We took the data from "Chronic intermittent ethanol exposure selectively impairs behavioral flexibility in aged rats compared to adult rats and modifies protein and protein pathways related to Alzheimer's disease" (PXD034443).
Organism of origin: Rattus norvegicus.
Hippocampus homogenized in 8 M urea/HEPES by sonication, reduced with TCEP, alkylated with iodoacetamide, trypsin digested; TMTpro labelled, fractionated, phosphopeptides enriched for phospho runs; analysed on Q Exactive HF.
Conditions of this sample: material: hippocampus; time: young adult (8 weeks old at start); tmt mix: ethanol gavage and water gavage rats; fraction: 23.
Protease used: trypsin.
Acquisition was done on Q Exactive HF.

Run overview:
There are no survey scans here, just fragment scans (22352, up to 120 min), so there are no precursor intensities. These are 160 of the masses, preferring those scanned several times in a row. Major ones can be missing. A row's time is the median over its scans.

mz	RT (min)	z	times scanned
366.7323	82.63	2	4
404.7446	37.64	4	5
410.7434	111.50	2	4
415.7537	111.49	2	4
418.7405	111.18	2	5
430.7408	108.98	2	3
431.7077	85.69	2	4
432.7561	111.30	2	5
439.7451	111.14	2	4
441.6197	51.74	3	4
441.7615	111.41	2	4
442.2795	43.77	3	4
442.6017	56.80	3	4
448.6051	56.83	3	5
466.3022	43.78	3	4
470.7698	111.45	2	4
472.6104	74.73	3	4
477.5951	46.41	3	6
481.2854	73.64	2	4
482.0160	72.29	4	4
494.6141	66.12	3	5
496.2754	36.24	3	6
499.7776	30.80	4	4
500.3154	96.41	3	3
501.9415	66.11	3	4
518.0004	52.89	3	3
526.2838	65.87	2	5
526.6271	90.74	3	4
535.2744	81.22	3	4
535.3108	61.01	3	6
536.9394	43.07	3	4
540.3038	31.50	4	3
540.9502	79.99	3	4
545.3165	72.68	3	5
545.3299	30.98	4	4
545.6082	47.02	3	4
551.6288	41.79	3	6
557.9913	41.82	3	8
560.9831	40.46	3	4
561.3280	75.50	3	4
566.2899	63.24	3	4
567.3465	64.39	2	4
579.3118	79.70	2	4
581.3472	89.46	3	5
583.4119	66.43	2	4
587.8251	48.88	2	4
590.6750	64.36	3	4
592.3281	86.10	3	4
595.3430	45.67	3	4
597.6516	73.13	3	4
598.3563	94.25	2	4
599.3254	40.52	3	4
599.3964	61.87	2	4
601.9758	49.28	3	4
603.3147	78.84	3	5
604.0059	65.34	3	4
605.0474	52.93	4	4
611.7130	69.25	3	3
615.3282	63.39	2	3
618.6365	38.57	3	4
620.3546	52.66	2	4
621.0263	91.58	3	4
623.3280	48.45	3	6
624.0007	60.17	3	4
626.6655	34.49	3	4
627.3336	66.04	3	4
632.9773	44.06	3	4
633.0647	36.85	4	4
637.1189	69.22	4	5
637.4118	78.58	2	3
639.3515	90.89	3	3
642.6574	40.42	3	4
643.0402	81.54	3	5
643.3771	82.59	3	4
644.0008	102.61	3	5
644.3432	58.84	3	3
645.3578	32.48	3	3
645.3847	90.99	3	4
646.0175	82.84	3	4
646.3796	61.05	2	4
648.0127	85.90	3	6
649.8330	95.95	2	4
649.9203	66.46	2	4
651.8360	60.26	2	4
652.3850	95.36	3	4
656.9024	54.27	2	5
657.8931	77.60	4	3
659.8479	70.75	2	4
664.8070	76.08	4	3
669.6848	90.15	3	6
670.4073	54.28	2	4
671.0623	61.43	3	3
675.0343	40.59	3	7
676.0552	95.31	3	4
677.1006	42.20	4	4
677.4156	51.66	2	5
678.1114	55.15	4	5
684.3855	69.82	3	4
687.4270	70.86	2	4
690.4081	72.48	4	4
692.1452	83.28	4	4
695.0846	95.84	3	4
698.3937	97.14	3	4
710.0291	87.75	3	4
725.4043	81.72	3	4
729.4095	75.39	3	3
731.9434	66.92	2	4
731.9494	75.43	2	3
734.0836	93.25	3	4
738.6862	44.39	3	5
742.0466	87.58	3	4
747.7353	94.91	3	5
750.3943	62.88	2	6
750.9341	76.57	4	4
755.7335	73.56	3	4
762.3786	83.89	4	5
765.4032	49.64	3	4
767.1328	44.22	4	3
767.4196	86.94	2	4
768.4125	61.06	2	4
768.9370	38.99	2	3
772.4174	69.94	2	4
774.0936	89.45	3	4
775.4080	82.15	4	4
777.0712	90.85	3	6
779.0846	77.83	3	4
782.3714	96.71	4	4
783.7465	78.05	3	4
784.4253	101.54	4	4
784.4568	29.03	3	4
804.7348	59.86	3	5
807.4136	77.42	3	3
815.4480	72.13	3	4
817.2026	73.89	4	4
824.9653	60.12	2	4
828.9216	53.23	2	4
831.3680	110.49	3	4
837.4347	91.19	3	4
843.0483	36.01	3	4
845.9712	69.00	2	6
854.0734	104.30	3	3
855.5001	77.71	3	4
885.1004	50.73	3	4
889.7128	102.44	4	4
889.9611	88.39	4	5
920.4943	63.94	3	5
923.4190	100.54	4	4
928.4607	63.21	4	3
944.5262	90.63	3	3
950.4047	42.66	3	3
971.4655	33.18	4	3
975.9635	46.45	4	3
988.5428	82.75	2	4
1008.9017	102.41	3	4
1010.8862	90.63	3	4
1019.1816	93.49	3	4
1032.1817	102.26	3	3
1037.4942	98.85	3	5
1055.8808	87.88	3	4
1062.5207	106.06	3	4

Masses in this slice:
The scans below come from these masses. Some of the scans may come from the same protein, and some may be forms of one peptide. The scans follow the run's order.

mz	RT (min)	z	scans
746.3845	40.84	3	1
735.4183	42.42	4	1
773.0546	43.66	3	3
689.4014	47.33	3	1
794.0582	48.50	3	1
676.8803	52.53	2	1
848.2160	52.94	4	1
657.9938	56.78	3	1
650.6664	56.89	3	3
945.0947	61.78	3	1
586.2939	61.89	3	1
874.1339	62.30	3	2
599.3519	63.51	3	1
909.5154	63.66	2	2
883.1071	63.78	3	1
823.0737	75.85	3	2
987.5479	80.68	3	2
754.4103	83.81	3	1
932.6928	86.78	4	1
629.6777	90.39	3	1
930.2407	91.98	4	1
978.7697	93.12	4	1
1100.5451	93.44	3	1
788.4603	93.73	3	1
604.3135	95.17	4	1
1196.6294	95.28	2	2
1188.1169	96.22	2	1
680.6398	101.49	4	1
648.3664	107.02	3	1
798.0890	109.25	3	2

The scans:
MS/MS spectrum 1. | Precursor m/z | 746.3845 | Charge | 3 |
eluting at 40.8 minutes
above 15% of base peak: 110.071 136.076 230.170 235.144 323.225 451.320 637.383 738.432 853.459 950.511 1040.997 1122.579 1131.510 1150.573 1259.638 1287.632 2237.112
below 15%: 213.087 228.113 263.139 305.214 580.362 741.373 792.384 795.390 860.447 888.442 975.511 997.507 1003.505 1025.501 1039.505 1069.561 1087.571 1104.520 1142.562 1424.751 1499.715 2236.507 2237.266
Interpretation: (tmtpro)-YVYDSAFHPDTGEK(tmtpro) (0.99)
Fragment ions:
ion	m/z
imm H	110.071
imm Y	136.076
int(PD)	213.087
int(VY-CO)	235.144
int(VY)	263.139
intact tag	305.214
y1+	451.320
y2+	580.362
y3+	637.383
y4+	738.432
y5+	853.459
y6+	950.511
a6+	975.511
b6+	1003.505
y7-H2O+	1069.561
y7+	1087.571
a7+	1122.579
b7+	1150.573
a8+	1259.638
b8+	1287.632
b10+	1499.715

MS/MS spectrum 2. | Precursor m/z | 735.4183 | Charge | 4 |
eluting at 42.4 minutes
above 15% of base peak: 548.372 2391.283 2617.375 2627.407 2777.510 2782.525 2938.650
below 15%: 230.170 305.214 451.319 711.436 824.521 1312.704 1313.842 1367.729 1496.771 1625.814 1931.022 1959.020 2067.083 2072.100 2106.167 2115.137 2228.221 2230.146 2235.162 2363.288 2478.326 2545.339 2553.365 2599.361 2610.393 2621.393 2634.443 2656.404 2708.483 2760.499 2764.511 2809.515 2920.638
Interpretation: (tmtpro)-GGK(tmtpro)EEEEEEGK(tmtpro)IYPK(tmtpro) (0.99)
Fragment ions:
ion	m/z
intact tag	305.214
y1+	451.319
y2+	548.372
y3+	711.436
y4+	824.521
y6+	1313.842
b7+	1367.729
b8+	1496.771
b9+	1625.814
b11+	2115.137
b12+	2228.221
a13+	2363.288
b13+	2391.283
parent+	2938.650

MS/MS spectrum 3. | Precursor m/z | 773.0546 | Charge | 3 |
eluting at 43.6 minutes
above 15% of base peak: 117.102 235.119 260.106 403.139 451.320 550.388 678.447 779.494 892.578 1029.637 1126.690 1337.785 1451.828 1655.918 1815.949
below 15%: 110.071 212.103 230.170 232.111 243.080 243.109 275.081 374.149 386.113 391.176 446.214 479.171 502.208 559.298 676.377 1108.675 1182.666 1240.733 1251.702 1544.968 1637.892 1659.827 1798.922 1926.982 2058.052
Interpretation: VC(cam)NQC(cam)GFNPNPHLTQVK(tmtpro) (0.99)
Fragment ions:
ion	m/z
imm H	110.071
int(NP)	212.103
a2+	232.111
int(PH)	235.119
int(NQ)	243.109
b2+	260.106
int(C(cam)N)	275.081
b3+	374.149
int(C(cam)NQ)	403.139
int(PNPH)	446.214
y1+	451.320
int(C(cam)GFN)	479.171
b4+	502.208
y2+	550.388
int(PNPHL)	559.298
int(PHLTQV)	676.377
y3+	678.447
y4+	779.494
y5+	892.578
y6+	1029.637
y7-H2O+	1108.675
y7+	1126.690
y8+	1240.733
y9+	1337.785
y10+	1451.828
y12+	1655.918
y13-NH3+	1798.922
y13+	1815.949
y14-NH3+	1926.982
y15+	2058.052

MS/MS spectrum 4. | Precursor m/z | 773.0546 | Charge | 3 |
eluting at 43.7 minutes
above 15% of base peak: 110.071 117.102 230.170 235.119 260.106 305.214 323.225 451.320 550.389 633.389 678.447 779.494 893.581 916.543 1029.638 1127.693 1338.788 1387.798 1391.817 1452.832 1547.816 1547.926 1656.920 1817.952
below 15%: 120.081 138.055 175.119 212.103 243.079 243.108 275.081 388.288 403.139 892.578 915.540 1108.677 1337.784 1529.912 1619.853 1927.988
Same precursor as scan 3 and at about the same time. The peaks in common include that scan's b2+, y1+, y2+, y3+, y4+, y5+, y6+ and y9+.
Interpretation: VC(cam)NQC(cam)GFNPNPHLTQVK(tmtpro) (0.99)
Fragment ions:
ion	m/z
imm H	110.071
imm F	120.081
b2+	260.106
intact tag	305.214
int(C(cam)NQ)	403.139
y1+	451.320
y2+	550.389
y3+	678.447
y4+	779.494
y5+	892.578
y6+	1029.638
y7-H2O+	1108.677
y9+	1337.784

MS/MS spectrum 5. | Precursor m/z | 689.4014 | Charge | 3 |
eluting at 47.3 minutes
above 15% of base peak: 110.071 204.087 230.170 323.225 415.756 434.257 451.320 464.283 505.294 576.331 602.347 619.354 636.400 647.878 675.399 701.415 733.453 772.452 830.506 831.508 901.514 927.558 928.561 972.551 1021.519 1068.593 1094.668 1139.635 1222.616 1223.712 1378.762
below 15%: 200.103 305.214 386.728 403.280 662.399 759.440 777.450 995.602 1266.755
Interpretation: (tmtpro)-EAPVAQAPAPPPGQK(tmtpro) (0.99)
Fragment ions:
ion	m/z
intact tag	305.214
y5++	415.756
b1+	434.257
y1+	451.320
y6++	464.283
b2+	505.294
b3+	602.347
y3+	636.400
y10++	647.878
b4+	701.415
y4+	733.453
b5+	772.452
y5+	830.506
y6+	927.558
b8+	1068.593
b9+	1139.635

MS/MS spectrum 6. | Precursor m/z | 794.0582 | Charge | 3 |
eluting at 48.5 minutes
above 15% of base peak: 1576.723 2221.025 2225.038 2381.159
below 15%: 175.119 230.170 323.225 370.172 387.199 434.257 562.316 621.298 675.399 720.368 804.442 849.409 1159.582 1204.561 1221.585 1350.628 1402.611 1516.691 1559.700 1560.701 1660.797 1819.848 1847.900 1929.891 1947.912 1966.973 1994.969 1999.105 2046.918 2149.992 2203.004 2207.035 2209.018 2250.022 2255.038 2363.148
Interpretation: (tmtpro)-EQLEPEESREEVSFPDR (0.99)
Fragment ions:
ion	m/z
y1+	175.119
y3-NH3+	370.172
y3+	387.199
b1+	434.257
b2+	562.316
y5+	621.298
b3+	675.399
y6+	720.368
b4+	804.442
y7+	849.409
b7+	1159.582
y10-NH3+	1204.561
y10+	1221.585
y11+	1350.628
y13-NH3+	1559.700
y13+	1576.723
b11+	1660.797
y16-NH3+	1929.891

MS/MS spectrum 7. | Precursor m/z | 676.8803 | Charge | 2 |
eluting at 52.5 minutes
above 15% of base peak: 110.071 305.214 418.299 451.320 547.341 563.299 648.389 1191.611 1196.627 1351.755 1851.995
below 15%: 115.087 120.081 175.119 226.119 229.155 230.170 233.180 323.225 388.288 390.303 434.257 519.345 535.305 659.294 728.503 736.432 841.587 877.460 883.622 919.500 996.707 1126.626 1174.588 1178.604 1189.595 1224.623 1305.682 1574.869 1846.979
Interpretation: (tmtpro)-EVQMVSSLR (0.90)
Fragment ions:
ion	m/z
y1+	175.119
intact tag	305.214
b1+	434.257
y8+	919.500

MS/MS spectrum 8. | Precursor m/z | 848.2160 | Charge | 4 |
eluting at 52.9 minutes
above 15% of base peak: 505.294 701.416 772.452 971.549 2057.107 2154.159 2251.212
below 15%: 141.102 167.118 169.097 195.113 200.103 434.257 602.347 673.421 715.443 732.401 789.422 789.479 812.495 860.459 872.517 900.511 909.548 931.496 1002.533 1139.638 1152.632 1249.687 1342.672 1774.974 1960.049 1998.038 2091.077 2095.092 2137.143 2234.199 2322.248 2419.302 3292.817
Against scan 5, the neutral mass is about 1323.65 Da heavier. Shared peaks include scan 5's b1+, b2+, b3+, b4+, b5+ and b9+. Moved by the same mass: that scan's y1+ to 1774.974 (y17+ here), y3+ to 1960.049 (y19+ here), y4+ to 2057.107 (y20+ here), y5+ to 2154.159 (y21+ here), y6+ to 2251.212 (y22+ here).
Interpretation: (tmtpro)-EAPVAQAPAPPPGQK(tmtpro)PAGDAAAGSGSGVLGR (0.99)
Fragment ions:
ion	m/z
int(AP-CO)	141.102
int(PP-CO)	167.118
int(AP)	169.097
int(PP)	195.113
int(AQ)	200.103
b1+	434.257
b2+	505.294
b3+	602.347
a4+	673.421
b4+	701.416
int(PGQK(tmtpro))	715.443
y8+	732.401
b5+	772.452
y9+	789.422
int(PPGQK(tmtpro))	812.495
y10+	860.459
a6+	872.517
b6+	900.511
int(PPPGQK(tmtpro))	909.548
y11+	931.496
b7+	971.549
y12+	1002.533
b9+	1139.638
y23-H2O++	1152.632
y16+	1342.672
y17+	1774.974
y19+	1960.049
y20+	2057.107
y21-NH3+	2137.143
y21+	2154.159
y22-NH3+	2234.199
y22+	2251.212
y23+	2322.248
y24+	2419.302

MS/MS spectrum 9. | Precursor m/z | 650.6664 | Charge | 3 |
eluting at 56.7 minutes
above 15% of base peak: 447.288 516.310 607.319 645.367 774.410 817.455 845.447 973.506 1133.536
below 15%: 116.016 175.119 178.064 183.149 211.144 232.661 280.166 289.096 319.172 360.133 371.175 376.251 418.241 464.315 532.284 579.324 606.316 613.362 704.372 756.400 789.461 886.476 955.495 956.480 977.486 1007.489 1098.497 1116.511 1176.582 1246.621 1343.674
Interpretation: (tmtpro)-AAC(cam)PLC(cam)QAELNVGSR (0.99)
Fragment ions:
ion	m/z
y1+	175.119
int(PL-CO)	183.149
int(PL)	211.144
int(C(cam)Q)	289.096
y3+	319.172
int(C(cam)QA)	360.133
int(C(cam)PL)	371.175
b1+	376.251
y4+	418.241
b2+	447.288
y5+	532.284
a3+	579.324
b3+	607.319
y6+	645.367
b4+	704.372
y7-H2O+	756.400
y7+	774.410
a5+	789.461
b5+	817.455
y8+	845.447
y9-H2O+	955.495
y9-NH3+	956.480
y9+	973.506
b6+	977.486
y10-NH3+	1116.511
y10+	1133.536
b8+	1176.582
y11+	1246.621
y12+	1343.674

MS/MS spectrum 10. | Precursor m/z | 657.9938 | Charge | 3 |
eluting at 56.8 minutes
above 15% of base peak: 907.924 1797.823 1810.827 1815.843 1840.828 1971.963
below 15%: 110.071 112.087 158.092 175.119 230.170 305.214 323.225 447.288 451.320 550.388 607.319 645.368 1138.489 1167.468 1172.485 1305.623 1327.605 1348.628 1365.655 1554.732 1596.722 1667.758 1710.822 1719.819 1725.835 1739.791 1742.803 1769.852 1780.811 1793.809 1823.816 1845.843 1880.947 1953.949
Interpretation: (tmtpro)-AAC(cam)PLC(cam)QAELNVGSR with a sodium ion in place of a proton (+21.982 Da); the site is not settled (0.40)
Fragment ions:
ion	m/z
imm R-NH3	112.087
y1-NH3+	158.092
y1+	175.119
intact tag	305.214
b2+	447.288
b3+	607.319
y6+	645.368
y10-NH3+	1138.489
b9+	1327.605
y12-NH3+	1348.628
y12+	1365.655
b11+	1554.732
y14+	1596.722
b13+	1710.822
parent+	1971.963

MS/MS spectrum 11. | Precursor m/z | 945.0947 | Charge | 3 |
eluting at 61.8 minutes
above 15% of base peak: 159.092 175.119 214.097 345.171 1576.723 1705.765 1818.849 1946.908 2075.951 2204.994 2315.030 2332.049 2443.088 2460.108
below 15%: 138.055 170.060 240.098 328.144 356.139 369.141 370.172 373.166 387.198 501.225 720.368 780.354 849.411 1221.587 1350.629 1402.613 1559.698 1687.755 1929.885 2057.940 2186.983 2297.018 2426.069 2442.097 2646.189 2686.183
Relative to scan 6, this peptide measures about 453.11 Da heavier. The peaks in common include scan 6's y1+, y3+, y6+, y7+, y10+, y11+ and y13+.
Interpretation: WWQQEEQLEPEESREEVSFPDR (0.99)
Fragment ions:
ion	m/z
imm W	159.092
y1+	175.119
a2+	345.171
y3-NH3+	370.172
b2+	373.166
y3+	387.198
b3+	501.225
y6+	720.368
y13-NH3++	780.354
y7+	849.411
y10+	1221.587
y11+	1350.629
y13-NH3+	1559.698
y13+	1576.723
y14-H2O+	1687.755
y14+	1705.765
y15+	1818.849
y16-NH3+	1929.885
y16+	1946.908
y17-H2O+	2057.940
y17+	2075.951
y18-H2O+	2186.983
y18+	2204.994
y19-H2O+	2315.030
y20-H2O+	2443.088

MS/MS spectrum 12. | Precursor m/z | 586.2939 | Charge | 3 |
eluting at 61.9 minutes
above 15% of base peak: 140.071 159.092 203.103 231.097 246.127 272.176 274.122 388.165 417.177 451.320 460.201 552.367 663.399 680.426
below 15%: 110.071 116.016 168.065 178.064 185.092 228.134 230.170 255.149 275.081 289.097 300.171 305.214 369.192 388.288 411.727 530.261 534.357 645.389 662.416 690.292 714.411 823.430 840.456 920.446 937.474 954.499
Interpretation: TEWLC(cam)LNC(cam)QTK(tmtpro) (0.99)
Fragment ions:
ion	m/z
imm W	159.092
a2+	203.103
int(LN)	228.134
b2+	231.097
int(LC(cam)-CO)	246.127
int(WL-CO)	272.176
int(LC(cam))	274.122
int(NC(cam))	275.081
int(C(cam)Q)	289.097
int(WL)	300.171
intact tag	305.214
int(C(cam)LN)	388.165
y4-H2O++	411.727
b3+	417.177
y1+	451.320
int(WLC(cam))	460.201
b4+	530.261
y2-H2O+	534.357
y2+	552.367
y3-H2O+	662.416
y3-NH3+	663.399
y3+	680.426
b5+	690.292
y4-NH3+	823.430
y4+	840.456
y5-NH3+	937.474
y5+	954.499

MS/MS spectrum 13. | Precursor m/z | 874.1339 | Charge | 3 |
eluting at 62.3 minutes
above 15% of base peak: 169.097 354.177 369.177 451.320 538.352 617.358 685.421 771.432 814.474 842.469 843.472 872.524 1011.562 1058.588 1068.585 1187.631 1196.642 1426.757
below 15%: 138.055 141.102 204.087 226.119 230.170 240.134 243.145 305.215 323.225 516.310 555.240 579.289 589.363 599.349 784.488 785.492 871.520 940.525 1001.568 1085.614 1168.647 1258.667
Interpretation: (tmtpro)-PGGTPGAPAGQPAAEGESVFSK(tmtpro) (0.90)
Fragment ions:
ion	m/z
int(PGA)	226.119
int(APA)	240.134
intact tag	305.215
int(PAGQ)	354.177
int(PAAE)	369.177
y1+	451.320
b3+	516.310
y2+	538.352
int(PAAEGE)	555.240
a4+	589.363
b4-H2O+	599.349
b4+	617.358
y3+	685.421
b6+	771.432
y4+	784.488
a7+	814.474
b7+	842.469
y5+	871.520

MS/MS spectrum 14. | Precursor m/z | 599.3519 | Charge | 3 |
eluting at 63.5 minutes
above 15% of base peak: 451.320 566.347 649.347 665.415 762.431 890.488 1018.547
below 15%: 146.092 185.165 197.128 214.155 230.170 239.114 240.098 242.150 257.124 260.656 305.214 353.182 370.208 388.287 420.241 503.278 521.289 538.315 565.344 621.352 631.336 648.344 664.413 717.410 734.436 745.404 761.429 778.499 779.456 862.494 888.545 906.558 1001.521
Interpretation: (tmtpro)-DTQLQQIVDK(tmtpro) (0.99)
Fragment ions:
ion	m/z
int(QL-CO)	214.155
int(QL)	242.150
int(QQ)	257.124
intact tag	305.214
int(QLQ)	370.208
b1+	420.241
y1+	451.320
b2-H2O+	503.278
b2+	521.289
y7-H2O++	565.344
y2+	566.347
a3+	621.352
b3-H2O+	631.336
b3+	649.347
y3+	665.415
a4+	734.436
b4-NH3+	745.404
b4+	762.431
y4+	778.499
a5+	862.494
y5-H2O+	888.545
b5+	890.488
y5+	906.558
b6-NH3+	1001.521
b6+	1018.547

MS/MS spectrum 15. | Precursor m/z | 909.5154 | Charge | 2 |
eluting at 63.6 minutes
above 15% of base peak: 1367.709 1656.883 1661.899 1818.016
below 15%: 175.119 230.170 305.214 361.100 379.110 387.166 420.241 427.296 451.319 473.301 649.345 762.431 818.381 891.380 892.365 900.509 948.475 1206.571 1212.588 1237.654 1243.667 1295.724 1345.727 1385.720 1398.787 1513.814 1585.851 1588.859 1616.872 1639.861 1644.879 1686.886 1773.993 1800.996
Interpretation: (tmtpro)-DTQLQQIVDK(tmtpro), carrying a sodium ion in place of a proton (+21.982 Da) at an undetermined site (0.35)
Fragment ions:
ion	m/z
intact tag	305.214
b1+	420.241
y1+	451.319
b3+	649.345
b4+	762.431
parent-H2O++	900.509
b9+	1367.709
y9+	1398.787
parent+	1818.016

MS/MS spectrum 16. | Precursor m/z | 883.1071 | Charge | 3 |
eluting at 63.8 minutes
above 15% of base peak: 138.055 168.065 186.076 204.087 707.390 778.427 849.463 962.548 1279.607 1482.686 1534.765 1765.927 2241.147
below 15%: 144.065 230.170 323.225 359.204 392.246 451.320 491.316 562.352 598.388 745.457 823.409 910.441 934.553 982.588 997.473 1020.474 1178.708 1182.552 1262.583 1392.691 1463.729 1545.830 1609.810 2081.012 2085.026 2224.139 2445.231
Interpretation: (tmtpro)-SVTDAALPGQSSGPFYSPR with O-linked sugar of composition HexNAc2 (+406.159 Da) (unlocalised) (0.90)
Fragment ions:
ion	m/z
HexNAc fragment oxonium	138.055
HexNAc fragment oxonium	144.065
HexNAc-2H2O oxonium	168.065
HexNAc-H2O oxonium	186.076
HexNAc oxonium	204.087
y3+	359.204
b1+	392.246
b2+	491.316
b4+	707.390
b5+	778.427
y7+	823.409
b6+	849.463
y8+	910.441
a7+	934.553
b7+	962.548
y9+	997.473
y11+	1182.552
y12-NH3+	1262.583
y12+	1279.607
y13+	1392.691
y14+	1463.729
y15+	1534.765
Y0+	2241.147

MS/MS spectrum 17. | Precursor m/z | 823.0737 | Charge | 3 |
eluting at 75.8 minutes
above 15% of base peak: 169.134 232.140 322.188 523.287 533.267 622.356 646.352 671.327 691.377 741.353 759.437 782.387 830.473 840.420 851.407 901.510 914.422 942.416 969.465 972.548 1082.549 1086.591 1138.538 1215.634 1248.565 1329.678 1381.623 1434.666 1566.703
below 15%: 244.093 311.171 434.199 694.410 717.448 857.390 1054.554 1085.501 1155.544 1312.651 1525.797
Interpretation: (tmtpro)-SMVC(cam)C(cam)PVNENAAALIVSDGR (0.99)
Fragment ions:
ion	m/z
y2+	232.140
int(NE)	244.093
int(PVN)	311.171
y4+	434.199
b2+	523.287
y5+	533.267
b3+	622.356
y6+	646.352
y7+	759.437
b4+	782.387
y8+	830.473
y9+	901.510
y17-H2O++	914.422
b5+	942.416
y10+	972.548
y11+	1086.591
b7+	1138.538
y12+	1215.634
y13-NH3+	1312.651
y13+	1329.678
b9+	1381.623
y15+	1525.797
b11+	1566.703

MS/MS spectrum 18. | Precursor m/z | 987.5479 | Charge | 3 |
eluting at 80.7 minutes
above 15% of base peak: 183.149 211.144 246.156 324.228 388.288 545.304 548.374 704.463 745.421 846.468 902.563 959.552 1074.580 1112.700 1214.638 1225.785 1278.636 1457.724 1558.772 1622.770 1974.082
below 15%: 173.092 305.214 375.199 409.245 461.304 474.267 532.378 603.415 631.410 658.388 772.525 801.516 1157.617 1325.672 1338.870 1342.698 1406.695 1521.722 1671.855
Interpretation: TAVK(tmtpro)PTPIILTDQGM(ox)DLTSLAVEAR (0.99)
Fragment ions:
ion	m/z
b2+	173.092
int(PI-CO)	183.149
int(PI)	211.144
y2+	246.156
intact tag	305.214
int(PII)	324.228
y3+	375.199
int(PTPI)	409.245
y4+	474.267
int(VK(tmtpro))	532.378
y5+	545.304
int(AVK(tmtpro))	603.415
int(K(tmtpro)PT)	631.410
y6+	658.388
b4+	704.463
y7+	745.421
b5+	801.516
y8+	846.468
b6+	902.563
y9+	959.552
y10+	1074.580
b8+	1112.700
y11-CH4SO+	1157.617
y12-CH4SO+	1214.638
b9+	1225.785
y12+	1278.636
b10+	1338.870
y13-CH4SO+	1342.698
y13+	1406.695
y14-CH4SO+	1457.724
y14+	1521.722
y15-CH4SO+	1558.772
y15+	1622.770
y16-CH4SO+	1671.855

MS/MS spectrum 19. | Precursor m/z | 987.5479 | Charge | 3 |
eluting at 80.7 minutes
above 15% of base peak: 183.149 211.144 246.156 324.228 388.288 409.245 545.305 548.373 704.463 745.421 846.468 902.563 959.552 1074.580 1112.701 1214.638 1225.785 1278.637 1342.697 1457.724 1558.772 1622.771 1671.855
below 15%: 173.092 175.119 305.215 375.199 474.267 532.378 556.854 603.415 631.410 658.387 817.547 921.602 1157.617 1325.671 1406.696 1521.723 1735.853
Same precursor as scan 18 and at about the same time. Recurring here: that scan's y7+, y8+, y9+, y10+, y12+, y13+, y14+ and y15+.
Interpretation: TAVK(tmtpro)PTPIILTDQGM(ox)DLTSLAVEAR (0.99)
Fragment ions:
ion	m/z
b2+	173.092
y1+	175.119
int(PI-CO)	183.149
int(PI)	211.144
y2+	246.156
intact tag	305.215
int(PII)	324.228
y3+	375.199
int(PTPI)	409.245
y4+	474.267
int(VK(tmtpro))	532.378
y5+	545.305
b8++	556.854
int(AVK(tmtpro))	603.415
int(K(tmtpro)PT)	631.410
y6+	658.387
b4+	704.463
y7+	745.421
y8+	846.468
b6+	902.563
y9+	959.552
y10+	1074.580
b8+	1112.701
y11-CH4SO+	1157.617
y12-CH4SO+	1214.638
b9+	1225.785
y12+	1278.637
y13-CH4SO+	1342.697
y13+	1406.696
y14-CH4SO+	1457.724
y14+	1521.723
y15-CH4SO+	1558.772
y15+	1622.771
y16-CH4SO+	1671.855
y16+	1735.853

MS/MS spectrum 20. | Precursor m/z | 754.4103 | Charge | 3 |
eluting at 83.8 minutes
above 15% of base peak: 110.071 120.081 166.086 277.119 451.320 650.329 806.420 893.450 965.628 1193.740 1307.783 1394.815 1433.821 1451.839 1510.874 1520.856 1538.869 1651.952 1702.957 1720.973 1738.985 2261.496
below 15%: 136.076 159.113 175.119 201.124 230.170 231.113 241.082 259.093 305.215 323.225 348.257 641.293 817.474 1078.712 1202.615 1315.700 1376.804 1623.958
Interpretation: (tmtpro)-K(tmtpro)LDLDNSGSLSVEEF (0.99)
Fragment ions:
ion	m/z
imm F	120.081
y1+	166.086
int(SL)	201.124
int(EE-H2O)	241.082
int(EE)	259.093
y2-H2O+	277.119
intact tag	305.215
b10-H2O++	817.474
b3+	965.628
b4+	1078.712
b5+	1193.740
b6+	1307.783
b7-H2O+	1376.804
b7+	1394.815
b8-H2O+	1433.821
b8+	1451.839
a9+	1510.874
b9-H2O+	1520.856
b9+	1538.869
a10+	1623.958
b10+	1651.952
b11-H2O+	1720.973
b11+	1738.985

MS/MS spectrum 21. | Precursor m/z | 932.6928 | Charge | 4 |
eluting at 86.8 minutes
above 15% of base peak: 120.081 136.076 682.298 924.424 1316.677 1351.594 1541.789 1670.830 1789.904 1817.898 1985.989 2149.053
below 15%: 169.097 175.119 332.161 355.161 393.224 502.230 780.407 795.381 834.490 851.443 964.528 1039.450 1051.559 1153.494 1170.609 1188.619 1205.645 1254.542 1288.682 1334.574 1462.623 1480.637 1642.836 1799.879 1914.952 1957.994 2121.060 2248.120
Interpretation: (tmtpro)-LC(cam)MAALSHQPQEFPAYVEPTNDEIC(cam)EAFR (0.99)
Fragment ions:
ion	m/z
imm F	120.081
imm Y	136.076
int(PA)	169.097
y1+	175.119
int(PAY)	332.161
int(PQE)	355.161
y3+	393.224
int(PQEF)	502.230
y5+	682.298
b4+	780.407
y6+	795.381
b5+	851.443
y7+	924.424
b6+	964.528
y8+	1039.450
b7+	1051.559
y9+	1153.494
b8-H2O+	1170.609
b8+	1188.619
y10+	1254.542
a9+	1288.682
b9+	1316.677
y11-NH3+	1334.574
y11+	1351.594
y12-H2O+	1462.623
y12+	1480.637
b11+	1541.789
a12+	1642.836
b12+	1670.830
a13+	1789.904
b13-H2O+	1799.879
b13+	1817.898
b14+	1914.952
a15+	1957.994
b15+	1985.989
a16+	2121.060
b16+	2149.053
b17+	2248.120

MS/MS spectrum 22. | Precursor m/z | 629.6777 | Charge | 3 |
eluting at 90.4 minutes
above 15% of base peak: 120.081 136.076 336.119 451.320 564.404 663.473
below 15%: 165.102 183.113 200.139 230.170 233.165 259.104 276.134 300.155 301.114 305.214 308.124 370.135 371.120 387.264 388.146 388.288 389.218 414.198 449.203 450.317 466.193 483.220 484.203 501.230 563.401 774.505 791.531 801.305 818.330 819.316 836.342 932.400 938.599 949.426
Interpretation: DGYISNGELFQVLK(tmtpro) (0.99)
Fragment ions:
ion	m/z
imm F	120.081
imm Y	136.076
int(SNG)	259.104
int(FQ)	276.134
int(GEL)	300.155
int(NGE)	301.114
intact tag	305.214
a3+	308.124
b3+	336.119
int(SNGE)	388.146
int(LFQ)	389.218
int(NGEL)	414.198
b4+	449.203
y1+	451.320
y2+	564.404
y3+	663.473
y4-NH3+	774.505
y4+	791.531
b8-H2O+	818.330
b8-NH3+	819.316
b8+	836.342
b9-NH3+	932.400
y5+	938.599
b9+	949.426

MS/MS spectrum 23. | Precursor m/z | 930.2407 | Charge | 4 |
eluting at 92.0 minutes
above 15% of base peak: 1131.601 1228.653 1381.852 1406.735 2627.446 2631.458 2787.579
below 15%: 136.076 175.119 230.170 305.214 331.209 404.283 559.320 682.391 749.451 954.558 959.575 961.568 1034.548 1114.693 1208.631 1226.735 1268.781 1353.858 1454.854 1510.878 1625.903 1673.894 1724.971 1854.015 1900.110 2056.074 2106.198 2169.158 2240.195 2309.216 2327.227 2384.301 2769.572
Interpretation: (tmtpro)-FSPIEEAK(tmtpro)DVESDLASYPPPTVSSSLTSR (0.90)
Fragment ions:
ion	m/z
imm Y	136.076
y1+	175.119
intact tag	305.214
b4+	749.451
y10+	1034.548
y11+	1131.601
y12+	1228.653
b8+	1510.878
b9+	1625.903
b10+	1724.971
b11+	1854.015
b13+	2056.074
b14+	2169.158
b15+	2240.195
b16-H2O+	2309.216
b16+	2327.227
Apparently also in the isolation window: (tmtpro)-VFMK(tmtpro)PGLPTTFATLDIDGVR, charge 3, m/z 929.53; its peaks: y3+ 331.209, y5+ 559.320, b3+ 682.391, b4+ 1114.693, b7+ 1381.852

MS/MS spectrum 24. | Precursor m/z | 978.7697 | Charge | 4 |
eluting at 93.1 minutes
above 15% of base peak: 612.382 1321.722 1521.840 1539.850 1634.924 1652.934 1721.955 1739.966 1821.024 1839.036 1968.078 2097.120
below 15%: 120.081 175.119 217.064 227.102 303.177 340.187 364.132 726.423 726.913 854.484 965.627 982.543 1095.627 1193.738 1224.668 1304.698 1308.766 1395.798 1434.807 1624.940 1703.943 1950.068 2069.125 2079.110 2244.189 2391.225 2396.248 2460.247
Interpretation: (tmtpro)-K(tmtpro)LDLDN(deam)SGSLSVEEFM(ox)SLPELQQNPLVQR (0.99)
Fragment ions:
ion	m/z
imm F	120.081
y1+	175.119
int(PE)	227.102
y2+	303.177
int(LPE)	340.187
y5+	612.382
y6+	726.423
b8++	726.913
y7+	854.484
b3+	965.627
y8+	982.543
y9+	1095.627
b5+	1193.738
y10+	1224.668
y11-NH3+	1304.698
b6+	1308.766
y11+	1321.722
b7+	1395.798
y12+	1434.807
y13+	1521.840
b9+	1539.850
a10+	1624.940
b10-H2O+	1634.924
b10+	1652.934
b11-H2O+	1721.955
b11+	1739.966
b12-H2O+	1821.024
b12+	1839.036
b13-H2O+	1950.068
b13+	1968.078
a14+	2069.125
b14-H2O+	2079.110
b14+	2097.120
b15+	2244.189
b16+	2391.225
y21-CH4SO+	2396.248
y21+	2460.247

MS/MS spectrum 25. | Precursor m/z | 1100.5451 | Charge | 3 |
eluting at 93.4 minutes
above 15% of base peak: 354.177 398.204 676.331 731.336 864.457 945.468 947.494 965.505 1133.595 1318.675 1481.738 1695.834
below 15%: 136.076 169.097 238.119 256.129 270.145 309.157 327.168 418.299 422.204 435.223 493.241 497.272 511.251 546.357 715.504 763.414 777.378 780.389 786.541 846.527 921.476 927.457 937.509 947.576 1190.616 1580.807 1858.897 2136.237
Interpretation: (tmtpro)-LQGC(cam)TTPAGQYVDYPASAAVPATPSGPTAF (0.99)
Fragment ions:
ion	m/z
imm Y	136.076
int(PA)	169.097
int(PAS-H2O)	238.119
int(PAS)	256.129
int(TPA)	270.145
int(TPAG)	327.168
int(PAGQ)	354.177
int(PASAA)	398.204
b1+	418.299
y4+	435.223
int(PASAAV)	497.272
int(PATPSG)	511.251
b2+	546.357
y7+	676.331
b4+	763.414
y8+	777.378
b5+	864.457
y10-H2O+	927.457
a6+	937.509
y10+	945.468
b6-H2O+	947.494
b6+	965.505
b8+	1133.595
b9+	1190.616
b10+	1318.675
b11+	1481.738
b12+	1580.807
b13+	1695.834
b14+	1858.897

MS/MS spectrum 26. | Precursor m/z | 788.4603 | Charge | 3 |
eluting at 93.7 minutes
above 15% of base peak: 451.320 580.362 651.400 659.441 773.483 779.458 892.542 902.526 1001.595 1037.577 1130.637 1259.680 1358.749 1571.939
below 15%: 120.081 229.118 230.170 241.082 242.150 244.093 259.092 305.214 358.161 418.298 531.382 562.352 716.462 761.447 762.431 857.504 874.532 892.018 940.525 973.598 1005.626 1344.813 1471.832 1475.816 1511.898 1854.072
Interpretation: (tmtpro)-LLQGGEVEEVILQAEK(tmtpro) (0.99)
Fragment ions:
ion	m/z
int(EV)	229.118
int(EE-H2O)	241.082
int(LQ)	242.150
int(GGE)	244.093
int(EE)	259.092
intact tag	305.214
int(EVE)	358.161
b1+	418.298
y1+	451.320
b2+	531.382
y2-H2O+	562.352
y2+	580.362
y3+	651.400
b3+	659.441
b4+	716.462
y4-H2O+	761.447
y4-NH3+	762.431
b5+	773.483
y4+	779.458
y5-H2O+	874.532
y5+	892.542
b6+	902.526
a7+	973.598
b7+	1001.595
y6+	1005.626
b8+	1130.637
b9+	1259.680
b10+	1358.749
b11+	1471.832

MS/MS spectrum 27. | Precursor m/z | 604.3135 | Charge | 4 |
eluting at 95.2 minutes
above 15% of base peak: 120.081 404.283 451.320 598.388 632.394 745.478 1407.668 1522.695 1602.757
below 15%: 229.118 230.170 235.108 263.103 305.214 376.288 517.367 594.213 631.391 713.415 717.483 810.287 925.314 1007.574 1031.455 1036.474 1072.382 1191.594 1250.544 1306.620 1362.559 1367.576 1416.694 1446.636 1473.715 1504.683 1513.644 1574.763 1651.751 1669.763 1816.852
Interpretation: (tmtpro)-VIDIFDTDGNGEVDFK(tmtpro) plus a sodium ion in place of a proton (+21.982 Da), site not determined (0.90)
Fragment ions:
ion	m/z
imm F	120.081
int(ID)	229.118
int(FD-CO)	235.108
int(FD)	263.103
intact tag	305.214
a1+	376.288
b1+	404.283
y1+	451.320
b2+	517.367
y2+	598.388
b3+	632.394
y3+	713.415
a4+	717.483
b4+	745.478
b6+	1007.574
y9+	1306.620
y10+	1407.668
b10+	1416.694
b11+	1473.715
y11-H2O+	1504.683
y11+	1522.695
a12+	1574.763
b12+	1602.757
y12-H2O+	1651.751
y12+	1669.763
b14+	1816.852

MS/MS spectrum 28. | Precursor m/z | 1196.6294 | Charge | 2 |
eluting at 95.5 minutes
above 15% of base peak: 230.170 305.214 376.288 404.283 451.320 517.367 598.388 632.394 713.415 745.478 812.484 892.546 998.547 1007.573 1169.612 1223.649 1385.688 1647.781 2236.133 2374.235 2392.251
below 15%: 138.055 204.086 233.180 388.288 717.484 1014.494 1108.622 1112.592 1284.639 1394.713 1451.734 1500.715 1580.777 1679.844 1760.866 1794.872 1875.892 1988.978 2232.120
Against scan 27, this peptide measures about 21.98 Da lighter. Shared peaks include that scan's b1+, b2+, b3+, b4+, b6+, y1+, y2+ and y3+. Moved by the same mass: scan 27's b10+ to 1394.713, b11+ to 1451.734, b12+ to 1580.777, b14+ to 1794.872, y9+ to 1284.639.
Interpretation: (tmtpro)-VIDIFDTDGNGEVDFK(tmtpro) (0.99)
Fragment ions:
ion	m/z
intact tag	305.214
a1+	376.288
b1+	404.283
y1+	451.320
b2+	517.367
y2+	598.388
b3+	632.394
y3+	713.415
a4+	717.484
b4+	745.478
y4+	812.484
b5+	892.546
y6+	998.547
b6+	1007.573
b7+	1108.622
y7+	1112.592
y8+	1169.612
b8+	1223.649
y9+	1284.639
y10+	1385.688
b10+	1394.713
b11+	1451.734
y11+	1500.715
b12+	1580.777
y12+	1647.781
b13+	1679.844
y13+	1760.866
b14+	1794.872
y14+	1875.892
y15+	1988.978
parent+	2392.251

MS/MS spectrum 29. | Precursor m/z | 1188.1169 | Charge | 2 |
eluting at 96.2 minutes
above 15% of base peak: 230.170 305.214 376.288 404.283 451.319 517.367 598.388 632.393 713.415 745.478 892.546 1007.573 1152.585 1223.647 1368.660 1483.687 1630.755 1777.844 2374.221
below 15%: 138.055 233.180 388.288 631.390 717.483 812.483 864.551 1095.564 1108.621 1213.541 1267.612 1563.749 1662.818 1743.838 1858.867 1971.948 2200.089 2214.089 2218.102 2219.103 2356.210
Against scan 28, this peptide measures about 17.03 Da lighter. Shared peaks include that scan's b5+, b6+, b7+, b8+, y1+, y2+, y3+ and y4+. Shifted by that mass: that scan's b12+ to 1563.749, b13+ to 1662.818, b14+ to 1777.844, y7+ to 1095.564, y8+ to 1152.585.
Interpretation: (tmtpro)-VIDIFDTDGN(-nh3)GEVDFK(tmtpro) (0.70)
Fragment ions:
ion	m/z
intact tag	305.214
a1+	376.288
b1+	404.283
y1+	451.319
b2+	517.367
y2+	598.388
b3+	632.393
y3+	713.415
a4+	717.483
b4+	745.478
y4+	812.483
a5+	864.551
b5+	892.546
b6+	1007.573
y7+	1095.564
b7+	1108.621
y8+	1152.585
b8+	1223.647
y9+	1267.612
y10+	1368.660
y11+	1483.687
b12+	1563.749
y12+	1630.755
b13+	1662.818
y13+	1743.838
b14+	1777.844
y14+	1858.867
y15+	1971.948

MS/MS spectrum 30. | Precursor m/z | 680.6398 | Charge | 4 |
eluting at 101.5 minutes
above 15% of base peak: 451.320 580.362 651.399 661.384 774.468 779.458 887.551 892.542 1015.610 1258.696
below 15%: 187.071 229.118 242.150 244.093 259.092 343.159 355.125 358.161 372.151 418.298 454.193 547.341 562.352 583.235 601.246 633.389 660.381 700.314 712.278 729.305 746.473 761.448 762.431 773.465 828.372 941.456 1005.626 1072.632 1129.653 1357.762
Relative to scan 26, the neutral mass is about 356.17 Da heavier. Shared peaks include that scan's b1+, y1+, y2+, y3+, y4+, y5+ and y6+. Shifted by that mass: scan 26's b2+ to 887.551 (b5+ here), b3+ to 1015.610 (b6+ here), b4+ to 1072.632 (b7+ here), b5+ to 1129.653 (b8+ here), b6+ to 1258.696 (b9+ here).
Interpretation: (tmtpro)-LENLLQGGEVEEVILQAEK(tmtpro) (0.99)
Fragment ions:
ion	m/z
int(GE)	187.071
int(EV)	229.118
int(LQ)	242.150
int(EN)	244.093
int(EE)	259.092
int(GGEV)	343.159
int(EVE)	358.161
int(QGGE)	372.151
b1+	418.298
y1+	451.320
b2+	547.341
y2-H2O+	562.352
y2+	580.362
a3+	633.389
y3+	651.399
b3+	661.384
a4+	746.473
y4-H2O+	761.448
y4-NH3+	762.431
b4+	774.468
y4+	779.458
b5+	887.551
y5+	892.542
y6+	1005.626
b6+	1015.610
b7+	1072.632
b8+	1129.653
b9+	1258.696
b10+	1357.762

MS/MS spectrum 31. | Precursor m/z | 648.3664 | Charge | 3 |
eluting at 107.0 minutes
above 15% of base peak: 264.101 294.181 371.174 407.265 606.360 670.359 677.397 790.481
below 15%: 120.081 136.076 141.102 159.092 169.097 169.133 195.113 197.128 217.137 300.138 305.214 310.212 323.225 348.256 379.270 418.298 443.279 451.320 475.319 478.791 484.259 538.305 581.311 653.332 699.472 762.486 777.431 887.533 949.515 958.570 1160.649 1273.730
Interpretation: (tmtpro)-IGMAIPAMAIPPVIMN (0.99)
Fragment ions:
ion	m/z
int(PA-CO)	141.102
int(PA)	169.097
int(PV-CO)	169.133
int(PP)	195.113
int(PV)	197.128
y2+	264.101
int(PPV)	294.181
int(PAM)	300.138
intact tag	305.214
int(PVI)	310.212
int(PAMA)	371.174
int(IPPV)	407.265
b1+	418.298
b2+	475.319
int(PAMAI)	484.259
int(PPVIM)	538.305
int(PAMAIP)	581.311
b3+	606.360
y6-NH3+	653.332
y6+	670.359
b4+	677.397
a5+	762.486
b5+	790.481
b6+	887.533
b7+	958.570
b9+	1160.649
b10+	1273.730

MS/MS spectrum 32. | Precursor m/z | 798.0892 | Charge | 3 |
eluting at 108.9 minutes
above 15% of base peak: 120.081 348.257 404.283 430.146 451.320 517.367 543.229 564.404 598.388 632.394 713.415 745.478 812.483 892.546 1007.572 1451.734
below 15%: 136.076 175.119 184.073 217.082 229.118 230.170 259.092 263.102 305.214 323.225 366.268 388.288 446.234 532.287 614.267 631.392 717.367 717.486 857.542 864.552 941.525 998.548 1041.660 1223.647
The same neutral mass as scan 28, at another charge, but 13 min later. Shared peaks include that scan's b6+, b8+, b11+, y1+, y2+, y3+, y4+ and y6+.
Interpretation: (tmtpro)-VIDIFDTDGNGEVDFK(tmtpro) (0.99)
Fragment ions:
ion	m/z
imm F	120.081
int(DT)	217.082
int(ID)	229.118
int(FD)	263.102
intact tag	305.214
b1+	404.283
y1+	451.320
b2+	517.367
y2+	598.388
b3+	632.394
y3+	713.415
a4+	717.486
b4+	745.478
y4+	812.483
a5+	864.552
b5+	892.546
y5+	941.525
y6+	998.548
b6+	1007.572
b8+	1223.647
b11+	1451.734

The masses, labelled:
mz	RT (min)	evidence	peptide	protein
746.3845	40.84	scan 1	(tmtpro)-YVYDSAFHPDTGEK(tmtpro)	Sfxn3
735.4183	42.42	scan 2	(tmtpro)-GGK(tmtpro)EEEEEEGK(tmtpro)IYPK(tmtpro)	Chgb
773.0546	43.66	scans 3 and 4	VC(cam)NQC(cam)GFNPNPHLTQVK(tmtpro)	Bsn
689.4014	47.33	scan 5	(tmtpro)-EAPVAQAPAPPPGQK(tmtpro)	Bsn
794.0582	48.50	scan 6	(tmtpro)-EQLEPEESREEVSFPDR	Chgb
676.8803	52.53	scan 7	(tmtpro)-EVQMVSSLR	Wdr11
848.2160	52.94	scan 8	(tmtpro)-EAPVAQAPAPPPGQK(tmtpro)PAGDAAAGSGSGVLGR	Bsn
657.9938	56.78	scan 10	(tmtpro)-AAC(cam)PLC(cam)QAELNVGSR with a sodium ion in place of a proton (+21.982 Da); the site is not settled (only a guess)	Bsn, if the peptide is right
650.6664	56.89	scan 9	(tmtpro)-AAC(cam)PLC(cam)QAELNVGSR	Bsn
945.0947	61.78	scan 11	WWQQEEQLEPEESREEVSFPDR	Chgb
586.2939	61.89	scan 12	TEWLC(cam)LNC(cam)QTK(tmtpro)	Bsn
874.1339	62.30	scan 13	(tmtpro)-PGGTPGAPAGQPAAEGESVFSK(tmtpro)	Bsn
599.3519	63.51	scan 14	(tmtpro)-DTQLQQIVDK(tmtpro)	Ppp3r1
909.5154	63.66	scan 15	(tmtpro)-DTQLQQIVDK(tmtpro) with a sodium ion in place of a proton (+21.982 Da) (unlocalised) (only a guess)	Ppp3r1, if the peptide is right
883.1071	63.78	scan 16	(tmtpro)-SVTDAALPGQSSGPFYSPR and O-linked sugar of composition HexNAc2 (+406.159 Da), position not fixed by the fragments	Bsn
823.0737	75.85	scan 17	(tmtpro)-SMVC(cam)C(cam)PVNENAAALIVSDGR	Wdr11
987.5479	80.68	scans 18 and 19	TAVK(tmtpro)PTPIILTDQGM(ox)DLTSLAVEAR	Bsn
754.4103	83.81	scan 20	(tmtpro)-K(tmtpro)LDLDNSGSLSVEEF	Ppp3r1
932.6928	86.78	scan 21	(tmtpro)-LC(cam)MAALSHQPQEFPAYVEPTNDEIC(cam)EAFR	Gc
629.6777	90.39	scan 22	DGYISNGELFQVLK(tmtpro)	Ppp3r1
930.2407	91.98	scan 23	(tmtpro)-FSPIEEAK(tmtpro)DVESDLASYPPPTVSSSLTSR	Bsn
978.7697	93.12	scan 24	(tmtpro)-K(tmtpro)LDLDN(deam)SGSLSVEEFM(ox)SLPELQQNPLVQR	Ppp3r1
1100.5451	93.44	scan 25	(tmtpro)-LQGC(cam)TTPAGQYVDYPASAAVPATPSGPTAF	Bsn
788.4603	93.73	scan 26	(tmtpro)-LLQGGEVEEVILQAEK(tmtpro)	Ndufa5
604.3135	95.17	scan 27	(tmtpro)-VIDIFDTDGNGEVDFK(tmtpro) with a sodium ion in place of a proton (+21.982 Da) (unlocalised)	Ppp3r1
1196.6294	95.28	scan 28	(tmtpro)-VIDIFDTDGNGEVDFK(tmtpro)	Ppp3r1
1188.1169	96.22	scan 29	(tmtpro)-VIDIFDTDGN(-nh3)GEVDFK(tmtpro) (uncertain)	Ppp3r1, if the peptide is right
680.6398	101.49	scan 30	(tmtpro)-LENLLQGGEVEEVILQAEK(tmtpro)	Ndufa5
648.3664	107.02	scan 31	(tmtpro)-IGMAIPAMAIPPVIMN	Sfxn3
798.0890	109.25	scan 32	(tmtpro)-VIDIFDTDGNGEVDFK(tmtpro)	Ppp3r1

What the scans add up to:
- Scans 1 and 31: 2 peptides of Sideroflexin-3 (Sfxn3, Q9JHY2). These scans cover residues 72-85 and 233-248 of its 321 residues.
- Scans 2, 6 and 11: 3 peptides of Secretogranin-1 (Chgb, O35314). These scans cover residues 159-173 and 478-499 of its 675 residues.
- Scans 3, 4, 5, 8, 9, 12, 13, 16, 18, 19, 23 and 25: 10 peptides of Protein bassoon (Bsn, O88778). These scans cover residues 194-210, 460-474, 505-515, 1661-1685, 1920-1938, 2315-2345, 3016-3045, 3367-3395 and 3889-3910 of its 3938 residues. Scan 10 may belong here too.
- Scans 7 and 17: 2 peptides of WD repeat domain 11 (Wdr11, A0A8I6ACB1). These scans cover residues 360-379 and 781-789 of its 1224 residues.
- Scans 14, 20, 22, 24, 27, 28 and 32: 5 peptides of Calcineurin subunit B type 1 (Ppp3r1, P63100). These scans cover residues 29-73, 104-117 and 126-135 of its 170 residues. Scans 15 and 29 may belong here too.
- Scans 26 and 30: 2 peptides of NADH dehydrogenase [ubiquinone] 1 alpha subcomplex subunit 5 (Ndufa5, Q63362). These scans cover residues 68-86 of its 116 residues.